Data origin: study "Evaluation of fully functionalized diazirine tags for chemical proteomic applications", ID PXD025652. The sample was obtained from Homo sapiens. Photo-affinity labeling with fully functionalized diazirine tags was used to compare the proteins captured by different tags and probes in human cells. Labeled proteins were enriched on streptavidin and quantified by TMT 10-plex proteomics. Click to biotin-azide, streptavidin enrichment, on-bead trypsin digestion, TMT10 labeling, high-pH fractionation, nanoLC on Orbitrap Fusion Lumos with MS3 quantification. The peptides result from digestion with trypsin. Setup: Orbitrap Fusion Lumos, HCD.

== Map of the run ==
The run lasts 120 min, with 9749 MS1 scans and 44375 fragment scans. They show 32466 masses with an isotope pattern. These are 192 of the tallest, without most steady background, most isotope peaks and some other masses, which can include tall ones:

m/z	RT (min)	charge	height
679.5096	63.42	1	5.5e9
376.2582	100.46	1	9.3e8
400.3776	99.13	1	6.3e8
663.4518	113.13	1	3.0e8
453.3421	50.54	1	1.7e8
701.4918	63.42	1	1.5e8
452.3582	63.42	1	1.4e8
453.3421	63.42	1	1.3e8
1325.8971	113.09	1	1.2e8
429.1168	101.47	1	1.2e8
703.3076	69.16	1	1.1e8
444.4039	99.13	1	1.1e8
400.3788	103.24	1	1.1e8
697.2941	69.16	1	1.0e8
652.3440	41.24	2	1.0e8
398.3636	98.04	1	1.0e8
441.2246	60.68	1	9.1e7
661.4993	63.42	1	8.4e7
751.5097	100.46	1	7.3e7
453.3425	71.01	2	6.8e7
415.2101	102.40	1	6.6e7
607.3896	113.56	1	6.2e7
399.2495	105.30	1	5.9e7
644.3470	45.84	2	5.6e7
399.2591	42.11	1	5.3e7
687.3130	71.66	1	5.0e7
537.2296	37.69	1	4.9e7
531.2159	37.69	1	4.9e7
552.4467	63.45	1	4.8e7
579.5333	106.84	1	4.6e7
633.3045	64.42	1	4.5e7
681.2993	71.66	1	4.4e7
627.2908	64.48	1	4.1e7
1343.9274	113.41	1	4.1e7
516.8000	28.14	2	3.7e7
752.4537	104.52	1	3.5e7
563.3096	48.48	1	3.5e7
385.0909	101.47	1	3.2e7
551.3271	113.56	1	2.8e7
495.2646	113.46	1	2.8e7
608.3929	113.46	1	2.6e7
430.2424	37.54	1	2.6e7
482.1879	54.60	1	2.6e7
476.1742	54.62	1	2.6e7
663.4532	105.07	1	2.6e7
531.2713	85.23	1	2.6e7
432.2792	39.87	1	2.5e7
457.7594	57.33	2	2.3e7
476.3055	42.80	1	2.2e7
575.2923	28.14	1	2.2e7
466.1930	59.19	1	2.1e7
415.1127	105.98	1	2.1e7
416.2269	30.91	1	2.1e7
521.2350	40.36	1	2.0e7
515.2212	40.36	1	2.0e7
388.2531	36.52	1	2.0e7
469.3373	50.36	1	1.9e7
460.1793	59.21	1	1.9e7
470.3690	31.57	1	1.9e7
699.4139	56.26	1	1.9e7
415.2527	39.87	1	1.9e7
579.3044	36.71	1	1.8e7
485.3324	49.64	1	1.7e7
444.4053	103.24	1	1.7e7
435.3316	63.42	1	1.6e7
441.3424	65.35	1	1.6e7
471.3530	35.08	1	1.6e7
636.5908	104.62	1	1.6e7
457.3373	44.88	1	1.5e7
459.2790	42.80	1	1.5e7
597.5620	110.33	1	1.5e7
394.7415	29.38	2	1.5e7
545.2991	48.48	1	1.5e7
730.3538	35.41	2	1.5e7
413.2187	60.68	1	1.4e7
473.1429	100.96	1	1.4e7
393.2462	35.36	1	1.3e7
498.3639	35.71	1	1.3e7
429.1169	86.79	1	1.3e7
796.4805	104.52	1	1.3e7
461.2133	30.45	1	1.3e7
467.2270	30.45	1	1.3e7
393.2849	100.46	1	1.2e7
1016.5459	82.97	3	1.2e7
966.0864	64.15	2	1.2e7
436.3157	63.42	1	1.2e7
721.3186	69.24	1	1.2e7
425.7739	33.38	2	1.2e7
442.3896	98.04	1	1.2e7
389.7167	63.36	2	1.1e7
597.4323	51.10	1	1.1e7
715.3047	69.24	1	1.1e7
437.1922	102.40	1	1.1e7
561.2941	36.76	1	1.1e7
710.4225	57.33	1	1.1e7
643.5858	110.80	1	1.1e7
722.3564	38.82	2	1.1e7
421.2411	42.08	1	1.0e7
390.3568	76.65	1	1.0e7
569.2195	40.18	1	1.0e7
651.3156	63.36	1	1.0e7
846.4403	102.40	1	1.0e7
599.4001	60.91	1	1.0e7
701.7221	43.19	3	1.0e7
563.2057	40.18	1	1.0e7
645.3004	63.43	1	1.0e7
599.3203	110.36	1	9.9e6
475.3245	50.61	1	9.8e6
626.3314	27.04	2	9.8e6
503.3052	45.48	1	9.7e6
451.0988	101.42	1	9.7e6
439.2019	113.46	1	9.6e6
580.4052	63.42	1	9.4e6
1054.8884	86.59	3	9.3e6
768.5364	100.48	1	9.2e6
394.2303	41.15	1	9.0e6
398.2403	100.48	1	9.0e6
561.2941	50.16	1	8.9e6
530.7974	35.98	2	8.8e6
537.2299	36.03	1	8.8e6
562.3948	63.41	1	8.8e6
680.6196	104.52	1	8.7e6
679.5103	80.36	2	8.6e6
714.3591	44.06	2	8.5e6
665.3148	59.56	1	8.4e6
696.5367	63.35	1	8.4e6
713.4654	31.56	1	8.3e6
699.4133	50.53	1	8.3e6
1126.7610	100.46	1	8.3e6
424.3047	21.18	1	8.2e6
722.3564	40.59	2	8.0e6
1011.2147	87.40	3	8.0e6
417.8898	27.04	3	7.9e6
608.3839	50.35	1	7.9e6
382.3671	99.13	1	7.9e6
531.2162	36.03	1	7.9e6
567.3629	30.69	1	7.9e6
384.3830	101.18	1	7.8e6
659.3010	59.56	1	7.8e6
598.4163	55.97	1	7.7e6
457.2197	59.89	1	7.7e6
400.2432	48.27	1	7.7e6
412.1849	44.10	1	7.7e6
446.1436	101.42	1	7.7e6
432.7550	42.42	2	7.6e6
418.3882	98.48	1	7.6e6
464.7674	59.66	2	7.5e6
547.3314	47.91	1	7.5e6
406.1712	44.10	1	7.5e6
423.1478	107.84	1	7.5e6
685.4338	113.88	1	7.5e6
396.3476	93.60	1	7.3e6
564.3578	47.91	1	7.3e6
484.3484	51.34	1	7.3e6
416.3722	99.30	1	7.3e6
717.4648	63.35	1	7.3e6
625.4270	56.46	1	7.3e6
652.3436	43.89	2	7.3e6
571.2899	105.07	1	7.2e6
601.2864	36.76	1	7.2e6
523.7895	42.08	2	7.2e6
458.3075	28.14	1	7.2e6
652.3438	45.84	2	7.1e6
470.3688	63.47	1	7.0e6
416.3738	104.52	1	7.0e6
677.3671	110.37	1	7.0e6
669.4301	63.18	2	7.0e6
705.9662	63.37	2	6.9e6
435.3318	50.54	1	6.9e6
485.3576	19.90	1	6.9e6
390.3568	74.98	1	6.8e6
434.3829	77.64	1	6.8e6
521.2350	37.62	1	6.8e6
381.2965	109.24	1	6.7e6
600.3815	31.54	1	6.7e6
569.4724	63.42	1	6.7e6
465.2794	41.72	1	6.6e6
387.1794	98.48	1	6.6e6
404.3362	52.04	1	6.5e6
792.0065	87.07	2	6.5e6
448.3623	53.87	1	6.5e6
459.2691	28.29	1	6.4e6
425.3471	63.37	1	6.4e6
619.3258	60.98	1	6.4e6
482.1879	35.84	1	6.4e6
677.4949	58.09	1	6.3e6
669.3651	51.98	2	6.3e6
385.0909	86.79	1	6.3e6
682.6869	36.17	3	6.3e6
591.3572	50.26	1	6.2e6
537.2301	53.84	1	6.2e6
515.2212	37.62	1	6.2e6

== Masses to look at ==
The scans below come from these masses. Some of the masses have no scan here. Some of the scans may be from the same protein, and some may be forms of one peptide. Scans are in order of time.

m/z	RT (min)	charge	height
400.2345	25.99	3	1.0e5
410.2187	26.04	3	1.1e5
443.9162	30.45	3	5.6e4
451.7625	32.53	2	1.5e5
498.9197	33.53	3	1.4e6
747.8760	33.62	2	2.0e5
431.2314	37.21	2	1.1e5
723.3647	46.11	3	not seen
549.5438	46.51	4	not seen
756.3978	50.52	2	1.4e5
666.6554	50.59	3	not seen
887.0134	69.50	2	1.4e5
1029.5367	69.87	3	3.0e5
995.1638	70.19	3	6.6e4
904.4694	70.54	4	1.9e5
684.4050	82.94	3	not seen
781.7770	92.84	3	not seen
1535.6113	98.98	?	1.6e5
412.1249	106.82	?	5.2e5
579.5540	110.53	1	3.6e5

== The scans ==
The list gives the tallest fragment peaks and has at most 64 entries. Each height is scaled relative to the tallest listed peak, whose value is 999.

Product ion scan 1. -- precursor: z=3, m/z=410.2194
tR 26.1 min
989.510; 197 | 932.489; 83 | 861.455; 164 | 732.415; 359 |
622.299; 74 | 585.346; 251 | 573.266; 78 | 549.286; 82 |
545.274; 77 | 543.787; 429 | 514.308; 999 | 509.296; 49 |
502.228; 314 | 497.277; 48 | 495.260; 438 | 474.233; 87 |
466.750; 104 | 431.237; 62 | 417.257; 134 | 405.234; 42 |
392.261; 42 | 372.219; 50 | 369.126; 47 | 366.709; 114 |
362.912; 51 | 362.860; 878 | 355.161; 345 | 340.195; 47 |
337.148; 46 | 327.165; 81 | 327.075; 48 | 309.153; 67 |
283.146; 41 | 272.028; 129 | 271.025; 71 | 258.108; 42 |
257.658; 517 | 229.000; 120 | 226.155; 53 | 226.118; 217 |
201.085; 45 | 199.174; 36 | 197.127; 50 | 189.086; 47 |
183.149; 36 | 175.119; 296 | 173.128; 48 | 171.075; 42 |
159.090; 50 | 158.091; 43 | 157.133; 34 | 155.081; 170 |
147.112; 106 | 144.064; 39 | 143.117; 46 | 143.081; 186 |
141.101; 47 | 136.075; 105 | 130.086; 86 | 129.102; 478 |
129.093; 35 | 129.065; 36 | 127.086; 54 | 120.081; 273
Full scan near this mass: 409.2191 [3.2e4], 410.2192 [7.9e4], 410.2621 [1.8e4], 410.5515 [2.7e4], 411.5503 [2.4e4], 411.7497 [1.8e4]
Labelled peaks:
mz,ion
120.081,immonium F
127.086,internal PG-CO
129.065,internal GA
143.081,b2
155.081,internal PG
158.091,y1-NH3
175.119,y1
201.085,internal AE
226.118,internal APG
257.658,y4^2
258.108,internal GAE
340.195,internal PNK
355.161,internal PGAE
362.860,y10^3
366.709,y6^2
417.257,y3
466.750,y8^2
495.260,y9^2
497.277,y4-NH3
502.228,internal PGAEF
514.308,y4
543.787,y10^2
573.266,internal PGAEFA
585.346,y5
732.415,y6
861.455,y7
932.489,y8
989.510,y9
Leading candidate: AAPGAEFAPNKR
Reliability: secure
Next best: none close
Source protein: Non-POU domain-containing octamer-binding protein (NONO, Q15233)

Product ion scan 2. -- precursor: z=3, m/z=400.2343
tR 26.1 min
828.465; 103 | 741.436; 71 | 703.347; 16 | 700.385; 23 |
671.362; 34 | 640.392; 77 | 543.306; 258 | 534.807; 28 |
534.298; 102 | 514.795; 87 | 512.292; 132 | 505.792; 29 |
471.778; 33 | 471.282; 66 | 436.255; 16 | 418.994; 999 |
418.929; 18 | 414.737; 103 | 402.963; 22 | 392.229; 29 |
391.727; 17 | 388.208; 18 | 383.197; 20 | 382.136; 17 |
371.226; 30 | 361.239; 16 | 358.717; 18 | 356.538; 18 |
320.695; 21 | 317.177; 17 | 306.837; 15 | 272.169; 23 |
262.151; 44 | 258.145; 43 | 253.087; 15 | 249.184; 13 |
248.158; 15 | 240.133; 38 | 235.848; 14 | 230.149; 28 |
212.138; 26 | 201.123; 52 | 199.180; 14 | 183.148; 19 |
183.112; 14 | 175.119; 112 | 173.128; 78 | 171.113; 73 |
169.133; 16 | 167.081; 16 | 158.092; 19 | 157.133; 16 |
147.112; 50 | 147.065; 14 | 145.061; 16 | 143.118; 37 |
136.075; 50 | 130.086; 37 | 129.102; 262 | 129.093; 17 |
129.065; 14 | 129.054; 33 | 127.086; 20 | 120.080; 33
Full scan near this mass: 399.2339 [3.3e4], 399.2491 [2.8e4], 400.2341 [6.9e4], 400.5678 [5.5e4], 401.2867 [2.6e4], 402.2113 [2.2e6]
Labelled peaks:
mz,ion
143.118,a2
145.061,internal GS
158.092,y1-NH3
171.113,b2
173.128,internal SL-CO
175.119,y1
183.112,internal SL-H2O
201.123,internal SL
230.149,a3
240.133,b3-H2O
258.145,b3
262.151,y2
320.695,y5^2
371.226,b4
392.229,b8-NH3^2
414.737,y7^2
471.282,y8^2
505.792,y9-H2O^2
512.292,y4
514.795,y9^2
534.298,y10-H2O^2
543.306,y10^2
640.392,y5
741.436,y6
828.465,y7
Leading candidate: LGSLSTKLHSR
Reliability: secure
Next best: none close
Source protein: Perilipin-2 (PLIN2, Q99541)

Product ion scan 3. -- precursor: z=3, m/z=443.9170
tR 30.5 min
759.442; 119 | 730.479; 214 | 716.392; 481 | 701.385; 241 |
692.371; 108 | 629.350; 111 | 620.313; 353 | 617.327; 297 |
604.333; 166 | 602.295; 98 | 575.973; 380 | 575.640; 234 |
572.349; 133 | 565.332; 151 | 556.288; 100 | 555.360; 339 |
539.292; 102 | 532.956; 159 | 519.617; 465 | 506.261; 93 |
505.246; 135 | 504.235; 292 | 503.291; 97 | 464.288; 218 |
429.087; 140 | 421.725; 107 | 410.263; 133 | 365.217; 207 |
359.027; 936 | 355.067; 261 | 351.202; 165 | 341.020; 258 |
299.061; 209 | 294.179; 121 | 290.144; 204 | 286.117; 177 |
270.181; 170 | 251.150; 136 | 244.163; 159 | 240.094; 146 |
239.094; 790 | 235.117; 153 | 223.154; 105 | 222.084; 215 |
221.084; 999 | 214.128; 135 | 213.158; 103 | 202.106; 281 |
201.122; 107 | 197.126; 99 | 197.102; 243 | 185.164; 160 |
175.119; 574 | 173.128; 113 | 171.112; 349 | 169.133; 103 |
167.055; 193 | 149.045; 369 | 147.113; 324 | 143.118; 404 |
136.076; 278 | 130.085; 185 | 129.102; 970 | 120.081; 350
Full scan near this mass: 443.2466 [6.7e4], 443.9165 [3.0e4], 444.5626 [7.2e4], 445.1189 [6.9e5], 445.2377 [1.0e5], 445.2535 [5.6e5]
Labelled peaks:
mz,ion
175.119,y1
223.154,a2
251.150,b2
351.202,y6^2
503.291,y4
604.333,y5
629.350,b5
701.385,y6
Leading candidate: HLLQHPTLSQR
Reliability: probable
Next best: none close
Source protein: UDP-GalNAc:beta-1,3-N-acetylgalactosaminyltransferase 2 (B3GALNT2, Q8NCR0)
Apparently also in the isolation window: HPLTGGGM[Oxidation]TVAFK (3+, m/z 444.56): y1 147.113, b2 235.117, y2 294.179, y3 365.217, y4 464.288, y5 565.332, b7 620.313

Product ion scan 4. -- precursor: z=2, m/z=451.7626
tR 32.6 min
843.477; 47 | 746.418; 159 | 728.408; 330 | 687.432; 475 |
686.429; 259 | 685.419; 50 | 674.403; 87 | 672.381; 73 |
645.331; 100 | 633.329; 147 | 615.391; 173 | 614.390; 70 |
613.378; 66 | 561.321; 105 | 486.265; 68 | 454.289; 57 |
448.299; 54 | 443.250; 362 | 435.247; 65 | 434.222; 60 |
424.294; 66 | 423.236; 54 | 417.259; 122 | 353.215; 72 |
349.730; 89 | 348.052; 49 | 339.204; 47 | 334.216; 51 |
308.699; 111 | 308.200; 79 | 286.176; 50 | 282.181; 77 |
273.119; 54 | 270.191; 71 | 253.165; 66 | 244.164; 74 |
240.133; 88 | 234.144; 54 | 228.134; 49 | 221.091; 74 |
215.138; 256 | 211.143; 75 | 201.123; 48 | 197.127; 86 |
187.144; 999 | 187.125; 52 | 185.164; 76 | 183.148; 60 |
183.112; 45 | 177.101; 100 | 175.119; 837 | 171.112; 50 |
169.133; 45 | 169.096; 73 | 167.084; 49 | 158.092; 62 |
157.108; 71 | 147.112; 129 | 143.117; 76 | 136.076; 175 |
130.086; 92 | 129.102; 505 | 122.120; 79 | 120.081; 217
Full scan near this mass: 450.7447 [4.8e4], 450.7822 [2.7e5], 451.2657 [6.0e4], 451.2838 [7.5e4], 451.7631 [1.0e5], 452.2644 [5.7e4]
Labelled peaks:
mz,ion
120.081,immonium F
157.108,y1-H2O
158.092,y1-NH3
175.119,y1
253.165,b2-NH3
270.191,b2
273.119,y2-NH3
417.259,b3
443.250,precursor-NH3^2
486.265,y4
613.378,b5
633.329,y5
728.408,b6
746.418,y6
Leading candidate: RLFPVDR
Reliability: secure
Next best: none close
Source protein: Dolichyl pyrophosphate Man9GlcNAc2 alpha-1,3-glucosyltransferase (ALG6, Q9Y672)

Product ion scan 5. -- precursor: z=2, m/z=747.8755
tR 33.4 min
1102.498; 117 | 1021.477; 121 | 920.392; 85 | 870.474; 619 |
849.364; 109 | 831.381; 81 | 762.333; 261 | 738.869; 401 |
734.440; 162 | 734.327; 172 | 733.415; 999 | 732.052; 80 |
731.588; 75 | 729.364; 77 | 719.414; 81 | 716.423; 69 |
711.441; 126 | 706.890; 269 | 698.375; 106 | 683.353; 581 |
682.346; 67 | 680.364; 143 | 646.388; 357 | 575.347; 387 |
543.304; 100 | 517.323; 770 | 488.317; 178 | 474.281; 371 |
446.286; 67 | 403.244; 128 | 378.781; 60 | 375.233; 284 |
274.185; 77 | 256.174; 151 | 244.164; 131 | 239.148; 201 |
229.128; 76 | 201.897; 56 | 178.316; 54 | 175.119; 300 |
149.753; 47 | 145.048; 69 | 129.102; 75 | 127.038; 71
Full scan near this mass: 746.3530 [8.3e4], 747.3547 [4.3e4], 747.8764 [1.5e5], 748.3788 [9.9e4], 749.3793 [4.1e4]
Labelled peaks:
mz,ion
175.119,y1
239.148,b2-NH3
256.174,b2
274.185,y2
375.233,y3
403.244,b3
446.286,a4
474.281,b4
488.317,y4
575.347,y5
646.388,y6
733.415,y7
738.869,precursor-H2O^2
762.333,b6
849.364,b7
870.474,y8
920.392,b8
1021.477,y9
1102.498,b10-H2O
Leading candidate: VRFAC[Trioxidation]HSASLTVR
Reliability: probable
Next best: none close
Source protein: Non-POU domain-containing octamer-binding protein (NONO, Q15233)

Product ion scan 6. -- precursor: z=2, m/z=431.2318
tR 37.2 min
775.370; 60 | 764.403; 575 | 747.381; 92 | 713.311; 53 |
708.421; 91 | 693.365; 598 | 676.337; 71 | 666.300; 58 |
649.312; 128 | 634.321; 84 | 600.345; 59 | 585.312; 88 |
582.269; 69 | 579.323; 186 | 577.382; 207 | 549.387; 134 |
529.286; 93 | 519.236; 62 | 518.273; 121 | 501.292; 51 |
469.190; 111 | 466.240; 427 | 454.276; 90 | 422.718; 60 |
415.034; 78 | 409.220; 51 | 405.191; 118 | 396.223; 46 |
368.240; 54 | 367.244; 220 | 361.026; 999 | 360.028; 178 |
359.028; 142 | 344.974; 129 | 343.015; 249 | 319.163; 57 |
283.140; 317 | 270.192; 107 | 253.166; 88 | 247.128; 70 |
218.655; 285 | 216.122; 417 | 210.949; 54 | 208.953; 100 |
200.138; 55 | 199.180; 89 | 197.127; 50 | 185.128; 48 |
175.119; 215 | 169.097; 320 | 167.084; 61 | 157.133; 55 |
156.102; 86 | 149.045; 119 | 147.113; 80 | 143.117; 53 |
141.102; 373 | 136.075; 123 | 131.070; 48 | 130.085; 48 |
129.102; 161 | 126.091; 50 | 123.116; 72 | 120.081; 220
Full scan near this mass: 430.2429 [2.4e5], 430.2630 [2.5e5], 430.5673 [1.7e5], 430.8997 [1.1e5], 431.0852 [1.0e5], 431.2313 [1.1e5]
Labelled peaks:
mz,ion
136.075,immonium Y
141.102,a2
169.097,b2
175.119,y1
283.140,b3
396.223,b4
409.220,y3
422.718,precursor-NH3^2
466.240,y4
579.323,y5
676.337,y6-NH3
693.365,y6
747.381,y7-NH3
764.403,y7
Leading candidate: PANLGYAR
Reliability: secure
Next best: none close
Source protein: Transmembrane 7 superfamily member 3 (TM7SF3, Q9NS93)

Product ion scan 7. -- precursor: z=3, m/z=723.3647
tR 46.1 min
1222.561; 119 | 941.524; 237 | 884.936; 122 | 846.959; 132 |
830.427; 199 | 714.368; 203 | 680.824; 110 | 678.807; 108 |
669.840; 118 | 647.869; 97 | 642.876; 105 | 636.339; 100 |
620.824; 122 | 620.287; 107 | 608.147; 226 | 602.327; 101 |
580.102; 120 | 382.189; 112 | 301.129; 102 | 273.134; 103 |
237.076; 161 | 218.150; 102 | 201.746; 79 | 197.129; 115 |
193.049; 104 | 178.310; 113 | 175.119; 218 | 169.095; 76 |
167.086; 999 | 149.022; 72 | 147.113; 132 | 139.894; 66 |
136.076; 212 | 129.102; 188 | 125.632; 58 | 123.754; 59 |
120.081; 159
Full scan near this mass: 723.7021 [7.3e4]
Labelled peaks:
mz,ion
120.081,immonium F
129.102,y1-H2O
136.076,immonium Y
147.113,y1
218.150,y2
273.134,a2
301.129,b2
382.189,b3-H2O
620.287,b5
636.339,y5
669.840,y11^2
830.427,b7
884.936,y15^2
Leading candidate: HYVYGPLPQSFDKEW[Trp->Kynurenin]VAK
Reliability: outside chance
Next best: none close
Source protein: Cytochrome c oxidase subunit 4 isoform 1, mitochondrial (COX4I1, P13073), if the peptide is right

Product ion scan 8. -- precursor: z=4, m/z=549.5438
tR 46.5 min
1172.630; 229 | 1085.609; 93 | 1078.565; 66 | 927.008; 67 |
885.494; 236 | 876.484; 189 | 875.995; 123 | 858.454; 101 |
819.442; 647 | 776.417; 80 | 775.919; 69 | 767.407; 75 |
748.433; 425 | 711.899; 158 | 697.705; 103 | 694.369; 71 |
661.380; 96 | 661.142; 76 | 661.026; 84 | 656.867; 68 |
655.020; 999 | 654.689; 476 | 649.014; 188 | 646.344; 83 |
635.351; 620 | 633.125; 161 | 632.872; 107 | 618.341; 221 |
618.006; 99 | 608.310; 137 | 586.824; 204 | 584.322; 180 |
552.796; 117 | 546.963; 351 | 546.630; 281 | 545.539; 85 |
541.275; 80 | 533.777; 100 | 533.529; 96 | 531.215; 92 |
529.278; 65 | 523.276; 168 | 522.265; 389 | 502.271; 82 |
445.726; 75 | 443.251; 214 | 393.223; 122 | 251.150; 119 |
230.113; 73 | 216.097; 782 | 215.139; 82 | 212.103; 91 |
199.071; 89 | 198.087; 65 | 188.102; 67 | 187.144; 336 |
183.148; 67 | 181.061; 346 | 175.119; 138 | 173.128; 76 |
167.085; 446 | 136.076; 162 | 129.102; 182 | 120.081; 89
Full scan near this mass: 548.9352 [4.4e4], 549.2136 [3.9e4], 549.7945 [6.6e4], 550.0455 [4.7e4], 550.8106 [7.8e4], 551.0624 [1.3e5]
Labelled peaks:
mz,ion
120.081,immonium F
175.119,y1
187.144,internal TI-CO
188.102,a2
198.087,b2-H2O
199.071,b2-NH3
212.103,internal QT-H2O
215.139,internal TI
216.097,b2
230.113,internal QT
251.150,internal LH
393.223,y3
443.251,y7^2
522.265,y4
546.630,y14^3
546.963,y14^3 iso1
584.322,y15^3
586.824,y10^2
618.006,y16^3
635.351,y5
646.344,y11-H2O^2
711.899,y12^2
748.433,y6
767.407,y13-NH3^2
775.919,y13^2
776.417,y13^2 iso1
819.442,y14^2
885.494,y7
1085.609,y9
1172.630,y10
Leading candidate: SQQTISQLHSTVHLIEFAR
Reliability: secure
Next best: none close
Source protein: Perilipin-2 (PLIN2, Q99541)

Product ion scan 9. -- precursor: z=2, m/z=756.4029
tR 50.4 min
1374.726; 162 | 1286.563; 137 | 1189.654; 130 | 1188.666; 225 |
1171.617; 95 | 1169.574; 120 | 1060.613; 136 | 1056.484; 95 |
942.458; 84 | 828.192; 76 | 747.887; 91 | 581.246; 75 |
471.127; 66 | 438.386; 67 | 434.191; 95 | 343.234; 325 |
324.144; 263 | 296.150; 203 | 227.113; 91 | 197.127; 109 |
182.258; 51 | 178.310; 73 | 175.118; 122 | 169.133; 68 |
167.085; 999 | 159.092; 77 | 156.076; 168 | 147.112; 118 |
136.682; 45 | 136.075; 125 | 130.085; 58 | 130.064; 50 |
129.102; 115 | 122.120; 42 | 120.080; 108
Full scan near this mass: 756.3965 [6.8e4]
Labelled peaks:
mz,ion
120.080,immonium F
129.102,y1-H2O
130.085,y1-NH3
147.112,y1
159.092,immonium W
169.133,internal PV-CO
197.127,internal PV
296.150,a2
324.144,b2
343.234,y3
434.191,b3-H2O
581.246,b4
747.887,precursor-NH3^2
942.458,b7
1056.484,b8
1060.613,y9
1169.574,b9
1171.617,y10-NH3
1188.666,y10
1374.726,y11
Leading candidate: HWQEITFNLPVK
Reliability: secure
Next best: none close
Source protein: Dolichyl pyrophosphate Man9GlcNAc2 alpha-1,3-glucosyltransferase (ALG6, Q9Y672)

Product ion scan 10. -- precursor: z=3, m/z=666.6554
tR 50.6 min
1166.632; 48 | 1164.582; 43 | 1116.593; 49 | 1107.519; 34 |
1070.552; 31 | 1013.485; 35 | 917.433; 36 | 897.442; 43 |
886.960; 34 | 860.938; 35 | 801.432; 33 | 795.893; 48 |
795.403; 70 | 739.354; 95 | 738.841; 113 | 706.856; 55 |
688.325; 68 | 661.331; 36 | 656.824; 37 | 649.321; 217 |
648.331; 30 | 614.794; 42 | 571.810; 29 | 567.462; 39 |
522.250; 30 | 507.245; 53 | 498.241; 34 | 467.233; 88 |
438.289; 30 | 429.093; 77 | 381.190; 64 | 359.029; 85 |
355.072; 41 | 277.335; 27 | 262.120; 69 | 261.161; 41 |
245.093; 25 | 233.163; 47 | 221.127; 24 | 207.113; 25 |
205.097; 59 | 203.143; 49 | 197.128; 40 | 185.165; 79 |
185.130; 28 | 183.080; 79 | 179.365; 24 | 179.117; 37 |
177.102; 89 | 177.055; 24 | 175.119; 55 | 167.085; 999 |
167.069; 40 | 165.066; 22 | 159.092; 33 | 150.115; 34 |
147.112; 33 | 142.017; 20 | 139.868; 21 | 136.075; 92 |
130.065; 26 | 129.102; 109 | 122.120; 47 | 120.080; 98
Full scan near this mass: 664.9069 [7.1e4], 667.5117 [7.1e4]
Labelled peaks:
mz,ion
120.080,immonium F
175.119,y1
177.102,a2
205.097,b2
262.120,b3
498.241,y9-H2O^2
507.245,y9^2
614.794,y11^2
688.325,y12^2
738.841,y13^2
795.403,y14^2
897.442,y16^2
1013.485,y9
1164.582,y11-CH4SO
Leading candidate: GFGFITFTNPEHASVAM[Oxidation]R
Reliability: probable
Next best: none close
Source protein: RNA-binding protein 3 (RBM3, P98179)

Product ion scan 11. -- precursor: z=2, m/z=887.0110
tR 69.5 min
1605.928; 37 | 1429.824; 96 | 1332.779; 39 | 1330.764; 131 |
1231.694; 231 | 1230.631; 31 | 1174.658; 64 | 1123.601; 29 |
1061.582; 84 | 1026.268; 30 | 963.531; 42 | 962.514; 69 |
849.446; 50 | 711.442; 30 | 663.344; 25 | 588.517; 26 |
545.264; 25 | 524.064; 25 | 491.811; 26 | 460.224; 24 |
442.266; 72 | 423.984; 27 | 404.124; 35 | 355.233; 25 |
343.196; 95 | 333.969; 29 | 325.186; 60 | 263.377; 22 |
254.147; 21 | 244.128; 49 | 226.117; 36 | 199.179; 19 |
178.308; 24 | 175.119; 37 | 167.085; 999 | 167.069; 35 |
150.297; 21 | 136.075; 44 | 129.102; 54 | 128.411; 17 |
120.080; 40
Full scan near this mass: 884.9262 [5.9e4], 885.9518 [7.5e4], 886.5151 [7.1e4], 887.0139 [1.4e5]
Labelled peaks:
mz,ion
120.080,immonium F
175.119,y1
226.117,b2-H2O
244.128,b2
325.186,b3-H2O
343.196,b3
355.233,internal VVVG
442.266,b4
663.344,y5
711.442,b7
849.446,y6
962.514,y7
1061.582,y8
1174.658,y9
1231.694,y10
1330.764,y11
1429.824,y12
Leading candidate: DKVVVGIVLWNIFNR picked at isotope +1
Reliability: secure
Next best: none close
Source protein: Apoptosis-inducing factor 1, mitochondrial (AIFM1, O95831)

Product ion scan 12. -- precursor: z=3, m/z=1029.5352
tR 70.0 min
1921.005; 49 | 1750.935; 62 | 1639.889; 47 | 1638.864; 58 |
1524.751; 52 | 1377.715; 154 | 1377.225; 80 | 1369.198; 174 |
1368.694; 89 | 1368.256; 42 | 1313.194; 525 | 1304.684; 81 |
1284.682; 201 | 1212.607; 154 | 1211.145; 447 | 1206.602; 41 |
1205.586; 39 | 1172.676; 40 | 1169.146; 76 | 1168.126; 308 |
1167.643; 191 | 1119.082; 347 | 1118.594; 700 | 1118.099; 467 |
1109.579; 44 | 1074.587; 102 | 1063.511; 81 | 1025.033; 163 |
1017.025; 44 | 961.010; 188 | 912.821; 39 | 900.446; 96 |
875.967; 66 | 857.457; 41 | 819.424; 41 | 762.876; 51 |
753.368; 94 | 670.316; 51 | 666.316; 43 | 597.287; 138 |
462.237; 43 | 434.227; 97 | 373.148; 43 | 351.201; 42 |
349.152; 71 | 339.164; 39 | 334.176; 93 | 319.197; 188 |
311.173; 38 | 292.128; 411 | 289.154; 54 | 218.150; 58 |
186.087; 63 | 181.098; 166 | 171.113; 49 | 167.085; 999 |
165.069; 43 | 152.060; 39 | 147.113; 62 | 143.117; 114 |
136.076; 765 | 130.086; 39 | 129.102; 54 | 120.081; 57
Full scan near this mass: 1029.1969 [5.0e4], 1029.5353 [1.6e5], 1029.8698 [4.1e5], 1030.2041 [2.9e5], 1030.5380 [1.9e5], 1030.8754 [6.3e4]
Labelled peaks:
mz,ion
120.081,immonium F
129.102,y1-H2O
130.086,y1-NH3
136.076,immonium Y
143.117,a2
147.113,y1
171.113,b2
186.087,internal QG
218.150,y2
292.128,internal YQ
319.197,y3
334.176,b3
349.152,internal YQG
434.227,y4
462.237,b4
597.287,y5
666.316,b6
753.368,b7
762.876,y13^2
819.424,y14^2
875.967,y15^2
900.446,y8
961.010,y17^2
1025.033,y18^2
1063.511,y9
1074.587,y19^2
1109.579,y20-NH3^2
1118.099,y20^2
1118.594,y20^2 iso1
1167.643,y21^2
1205.586,y11
1206.602,b12-NH3
1211.145,y22^2
1284.682,y23^2
1304.684,y24-NH3^2
1313.194,y24^2
1368.694,y25-NH3^2
1369.198,y25-NH3^2 iso1
1377.225,y25^2
1524.751,y13
1750.935,y15
1921.005,y17
Leading candidate: GLYQGFSVSVQGIIIYRAAYFGVYDTAK
Reliability: secure
Next best: none close
Source protein: ADP/ATP translocase 3 (SLC25A6, P12236)

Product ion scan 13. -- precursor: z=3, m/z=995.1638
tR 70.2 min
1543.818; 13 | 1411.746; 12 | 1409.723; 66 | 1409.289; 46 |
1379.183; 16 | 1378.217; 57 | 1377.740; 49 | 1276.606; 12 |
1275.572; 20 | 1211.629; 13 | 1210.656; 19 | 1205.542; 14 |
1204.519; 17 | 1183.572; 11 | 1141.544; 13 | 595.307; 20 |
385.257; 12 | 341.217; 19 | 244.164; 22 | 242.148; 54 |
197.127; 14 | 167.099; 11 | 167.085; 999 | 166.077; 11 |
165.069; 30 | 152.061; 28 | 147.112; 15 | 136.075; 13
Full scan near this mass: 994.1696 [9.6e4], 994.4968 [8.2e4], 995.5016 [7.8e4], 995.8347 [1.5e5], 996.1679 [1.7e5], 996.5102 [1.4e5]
Labelled peaks: none made
Leading candidate: none found

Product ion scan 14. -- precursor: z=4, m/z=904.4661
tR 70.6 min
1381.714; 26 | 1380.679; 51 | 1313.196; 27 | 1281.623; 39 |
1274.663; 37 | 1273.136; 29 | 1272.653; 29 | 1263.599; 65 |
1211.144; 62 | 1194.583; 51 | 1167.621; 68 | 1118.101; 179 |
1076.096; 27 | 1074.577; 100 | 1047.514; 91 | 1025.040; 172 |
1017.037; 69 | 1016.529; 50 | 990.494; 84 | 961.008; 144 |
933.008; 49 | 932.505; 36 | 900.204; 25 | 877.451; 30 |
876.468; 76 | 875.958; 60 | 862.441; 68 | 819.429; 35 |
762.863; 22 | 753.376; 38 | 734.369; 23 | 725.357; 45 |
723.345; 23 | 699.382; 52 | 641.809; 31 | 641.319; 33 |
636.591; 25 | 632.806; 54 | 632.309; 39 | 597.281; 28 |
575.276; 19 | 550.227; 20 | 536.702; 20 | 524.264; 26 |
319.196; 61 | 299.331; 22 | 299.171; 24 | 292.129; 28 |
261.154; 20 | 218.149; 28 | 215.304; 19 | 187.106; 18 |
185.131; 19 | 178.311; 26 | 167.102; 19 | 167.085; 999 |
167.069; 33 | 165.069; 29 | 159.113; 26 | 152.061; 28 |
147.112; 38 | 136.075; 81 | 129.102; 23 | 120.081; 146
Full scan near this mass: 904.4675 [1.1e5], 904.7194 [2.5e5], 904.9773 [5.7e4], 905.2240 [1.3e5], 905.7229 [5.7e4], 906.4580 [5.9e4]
Against scan 12, the neutral mass is about 528.25 Da heavier. Recurring here: that scan's y15^2, y17^2, y18^2, y19^2, y20^2, y21^2, y22^2 and y24^2. Moved by the same mass: that scan's b3 to 862.441 (b8 here), b4 to 990.494 (b9 here), b6 to 1194.583 (b11 here), b7 to 1281.623 (b12 here).
Labelled peaks:
mz,ion
120.081,immonium F
129.102,y1-H2O
136.075,immonium Y
147.112,y1
159.113,internal SV-CO
187.106,internal SV
218.149,y2
292.129,internal YQ
299.171,internal QGI
319.196,y3
524.264,b10^2
597.281,y5
632.309,b12-H2O^2
632.806,b12-NH3^2
641.319,b12^2
699.382,b7
725.357,b14-H2O^2
734.369,b14^2
753.376,y7
762.863,y13^2
819.429,y14^2
862.441,b8
875.958,y15^2
876.468,y15^2 iso1
900.204,precursor-NH3^4
932.505,y16^2
933.008,y16^2 iso1
961.008,y17^2
990.494,b9
1016.529,y18-NH3^2
1017.037,y18-NH3^2 iso1
1025.040,y18^2
1047.514,b10
1074.577,y19^2
1118.101,y20^2
1167.621,y21^2
1194.583,b11
1211.144,y22^2
1263.599,b12-H2O
1281.623,b12
1313.196,y24^2
1380.679,b13
Leading candidate: SDGIRGLYQGFSVSVQGIIIYRAAYFGVYDTAK
Reliability: secure
Next best: none close
Source protein: ADP/ATP translocase 3 (SLC25A6, P12236)

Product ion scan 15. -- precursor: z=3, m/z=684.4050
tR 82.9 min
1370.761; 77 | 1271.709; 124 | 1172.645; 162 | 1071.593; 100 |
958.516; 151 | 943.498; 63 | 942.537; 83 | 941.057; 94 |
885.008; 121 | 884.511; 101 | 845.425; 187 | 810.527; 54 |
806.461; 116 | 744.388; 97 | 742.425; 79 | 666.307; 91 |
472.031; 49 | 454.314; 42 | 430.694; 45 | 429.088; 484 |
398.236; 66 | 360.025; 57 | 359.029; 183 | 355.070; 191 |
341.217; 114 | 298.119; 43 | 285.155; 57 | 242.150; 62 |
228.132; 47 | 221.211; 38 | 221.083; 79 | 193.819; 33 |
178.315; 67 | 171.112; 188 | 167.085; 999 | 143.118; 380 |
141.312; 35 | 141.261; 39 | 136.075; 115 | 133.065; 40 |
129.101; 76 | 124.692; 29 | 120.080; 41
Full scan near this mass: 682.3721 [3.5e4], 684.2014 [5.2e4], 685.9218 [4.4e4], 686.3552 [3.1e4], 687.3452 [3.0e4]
Labelled peaks:
mz,ion
143.118,a2
171.112,b2
285.155,internal GVQ
341.217,b4
398.236,internal LGVQ
742.425,y13^2
744.388,y6
806.461,y14^2
845.425,y7
884.511,y16^2
885.008,y16^2 iso1
941.057,y17^2
958.516,y8
1071.593,y9
1172.645,y10
1271.709,y11
1370.761,y12
Leading candidate: AVLGVQLVVTLLTATLM[Oxidation]HR
Reliability: secure
Next best: none close
Source protein: Transmembrane protein 161A (TMEM161A, Q9NX61)

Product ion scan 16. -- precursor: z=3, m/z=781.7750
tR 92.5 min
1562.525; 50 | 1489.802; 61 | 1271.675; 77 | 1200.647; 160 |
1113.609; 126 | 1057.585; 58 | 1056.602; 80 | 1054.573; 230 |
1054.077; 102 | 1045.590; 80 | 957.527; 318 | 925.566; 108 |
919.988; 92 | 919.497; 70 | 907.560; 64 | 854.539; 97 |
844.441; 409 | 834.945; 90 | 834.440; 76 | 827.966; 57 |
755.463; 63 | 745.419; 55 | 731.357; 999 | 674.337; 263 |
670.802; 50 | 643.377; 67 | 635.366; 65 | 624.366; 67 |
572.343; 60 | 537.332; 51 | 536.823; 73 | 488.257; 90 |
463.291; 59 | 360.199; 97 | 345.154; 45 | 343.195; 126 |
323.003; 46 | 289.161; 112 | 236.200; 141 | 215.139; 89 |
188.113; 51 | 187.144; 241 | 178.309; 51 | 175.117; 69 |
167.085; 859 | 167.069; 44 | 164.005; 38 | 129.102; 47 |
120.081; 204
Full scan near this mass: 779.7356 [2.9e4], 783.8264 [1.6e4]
Labelled peaks:
mz,ion
120.081,immonium F
175.117,y1
187.144,a2
215.139,b2
289.161,y2
343.195,b3
360.199,y3
488.257,y4
624.366,b6-H2O
674.337,y5
731.357,y6
755.463,b7
844.441,y7
854.539,b8
907.560,b9-H2O
925.566,b9
957.527,y8
1056.602,y9
1113.609,y10
1200.647,y11
1271.675,y12
1489.802,y14
Leading candidate: TLQLSVLVAFASGVLLGWQANR
Reliability: secure
Next best: none close
Source protein: Mitoregulin (MTLN, Q8NCU8)

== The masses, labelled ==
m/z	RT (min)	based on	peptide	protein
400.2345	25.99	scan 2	LGSLSTKLHSR	PLIN2
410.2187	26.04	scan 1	AAPGAEFAPNKR	NONO
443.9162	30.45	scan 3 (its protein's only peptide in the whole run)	HLLQHPTLSQR	B3GALNT2 (rests on one peptide)
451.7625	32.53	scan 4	RLFPVDR	ALG6
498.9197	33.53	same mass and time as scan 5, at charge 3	VRFAC[Trioxidation]HSASLTVR	NONO
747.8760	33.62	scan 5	VRFAC[Trioxidation]HSASLTVR	NONO
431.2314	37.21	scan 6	PANLGYAR	TM7SF3
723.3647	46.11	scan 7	HYVYGPLPQSFDKEW[Trp->Kynurenin]VAK (only a guess)	COX4I1, if the peptide is right
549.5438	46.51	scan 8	SQQTISQLHSTVHLIEFAR	PLIN2
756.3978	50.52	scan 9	HWQEITFNLPVK	ALG6
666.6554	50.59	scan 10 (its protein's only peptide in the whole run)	GFGFITFTNPEHASVAM[Oxidation]R	RBM3 (rests on one peptide)
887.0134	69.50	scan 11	DKVVVGIVLWNIFNR picked at isotope +1	AIFM1
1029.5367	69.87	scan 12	GLYQGFSVSVQGIIIYRAAYFGVYDTAK	SLC25A6
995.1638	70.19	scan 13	not assigned	-
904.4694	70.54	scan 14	SDGIRGLYQGFSVSVQGIIIYRAAYFGVYDTAK	SLC25A6
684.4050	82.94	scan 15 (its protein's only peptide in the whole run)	AVLGVQLVVTLLTATLM[Oxidation]HR	TMEM161A (rests on one peptide)
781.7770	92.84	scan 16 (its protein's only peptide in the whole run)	TLQLSVLVAFASGVLLGWQANR	MTLN (rests on one peptide)
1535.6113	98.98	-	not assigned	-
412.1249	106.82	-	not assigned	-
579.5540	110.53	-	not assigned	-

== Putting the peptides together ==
- Scans 1 and 5: 2 peptides of Non-POU domain-containing octamer-binding protein (NONO, Q15233). These scans cover residues 141-153 and 457-468 of its 471 residues.
- Scans 2 and 8: 2 peptides of Perilipin-2 (PLIN2, Q99541). These scans cover residues 220-230 and 246-264 of its 437 residues.
- Scans 4 and 9: 2 peptides of Dolichyl pyrophosphate Man9GlcNAc2 alpha-1,3-glucosyltransferase (ALG6, Q9Y672). These scans cover residues 43-54 and 262-268 of its 507 residues.
- Scans 12 and 14: 2 peptides of ADP/ATP translocase 3 (SLC25A6, P12236). These scans cover residues 167-199 of its 298 residues.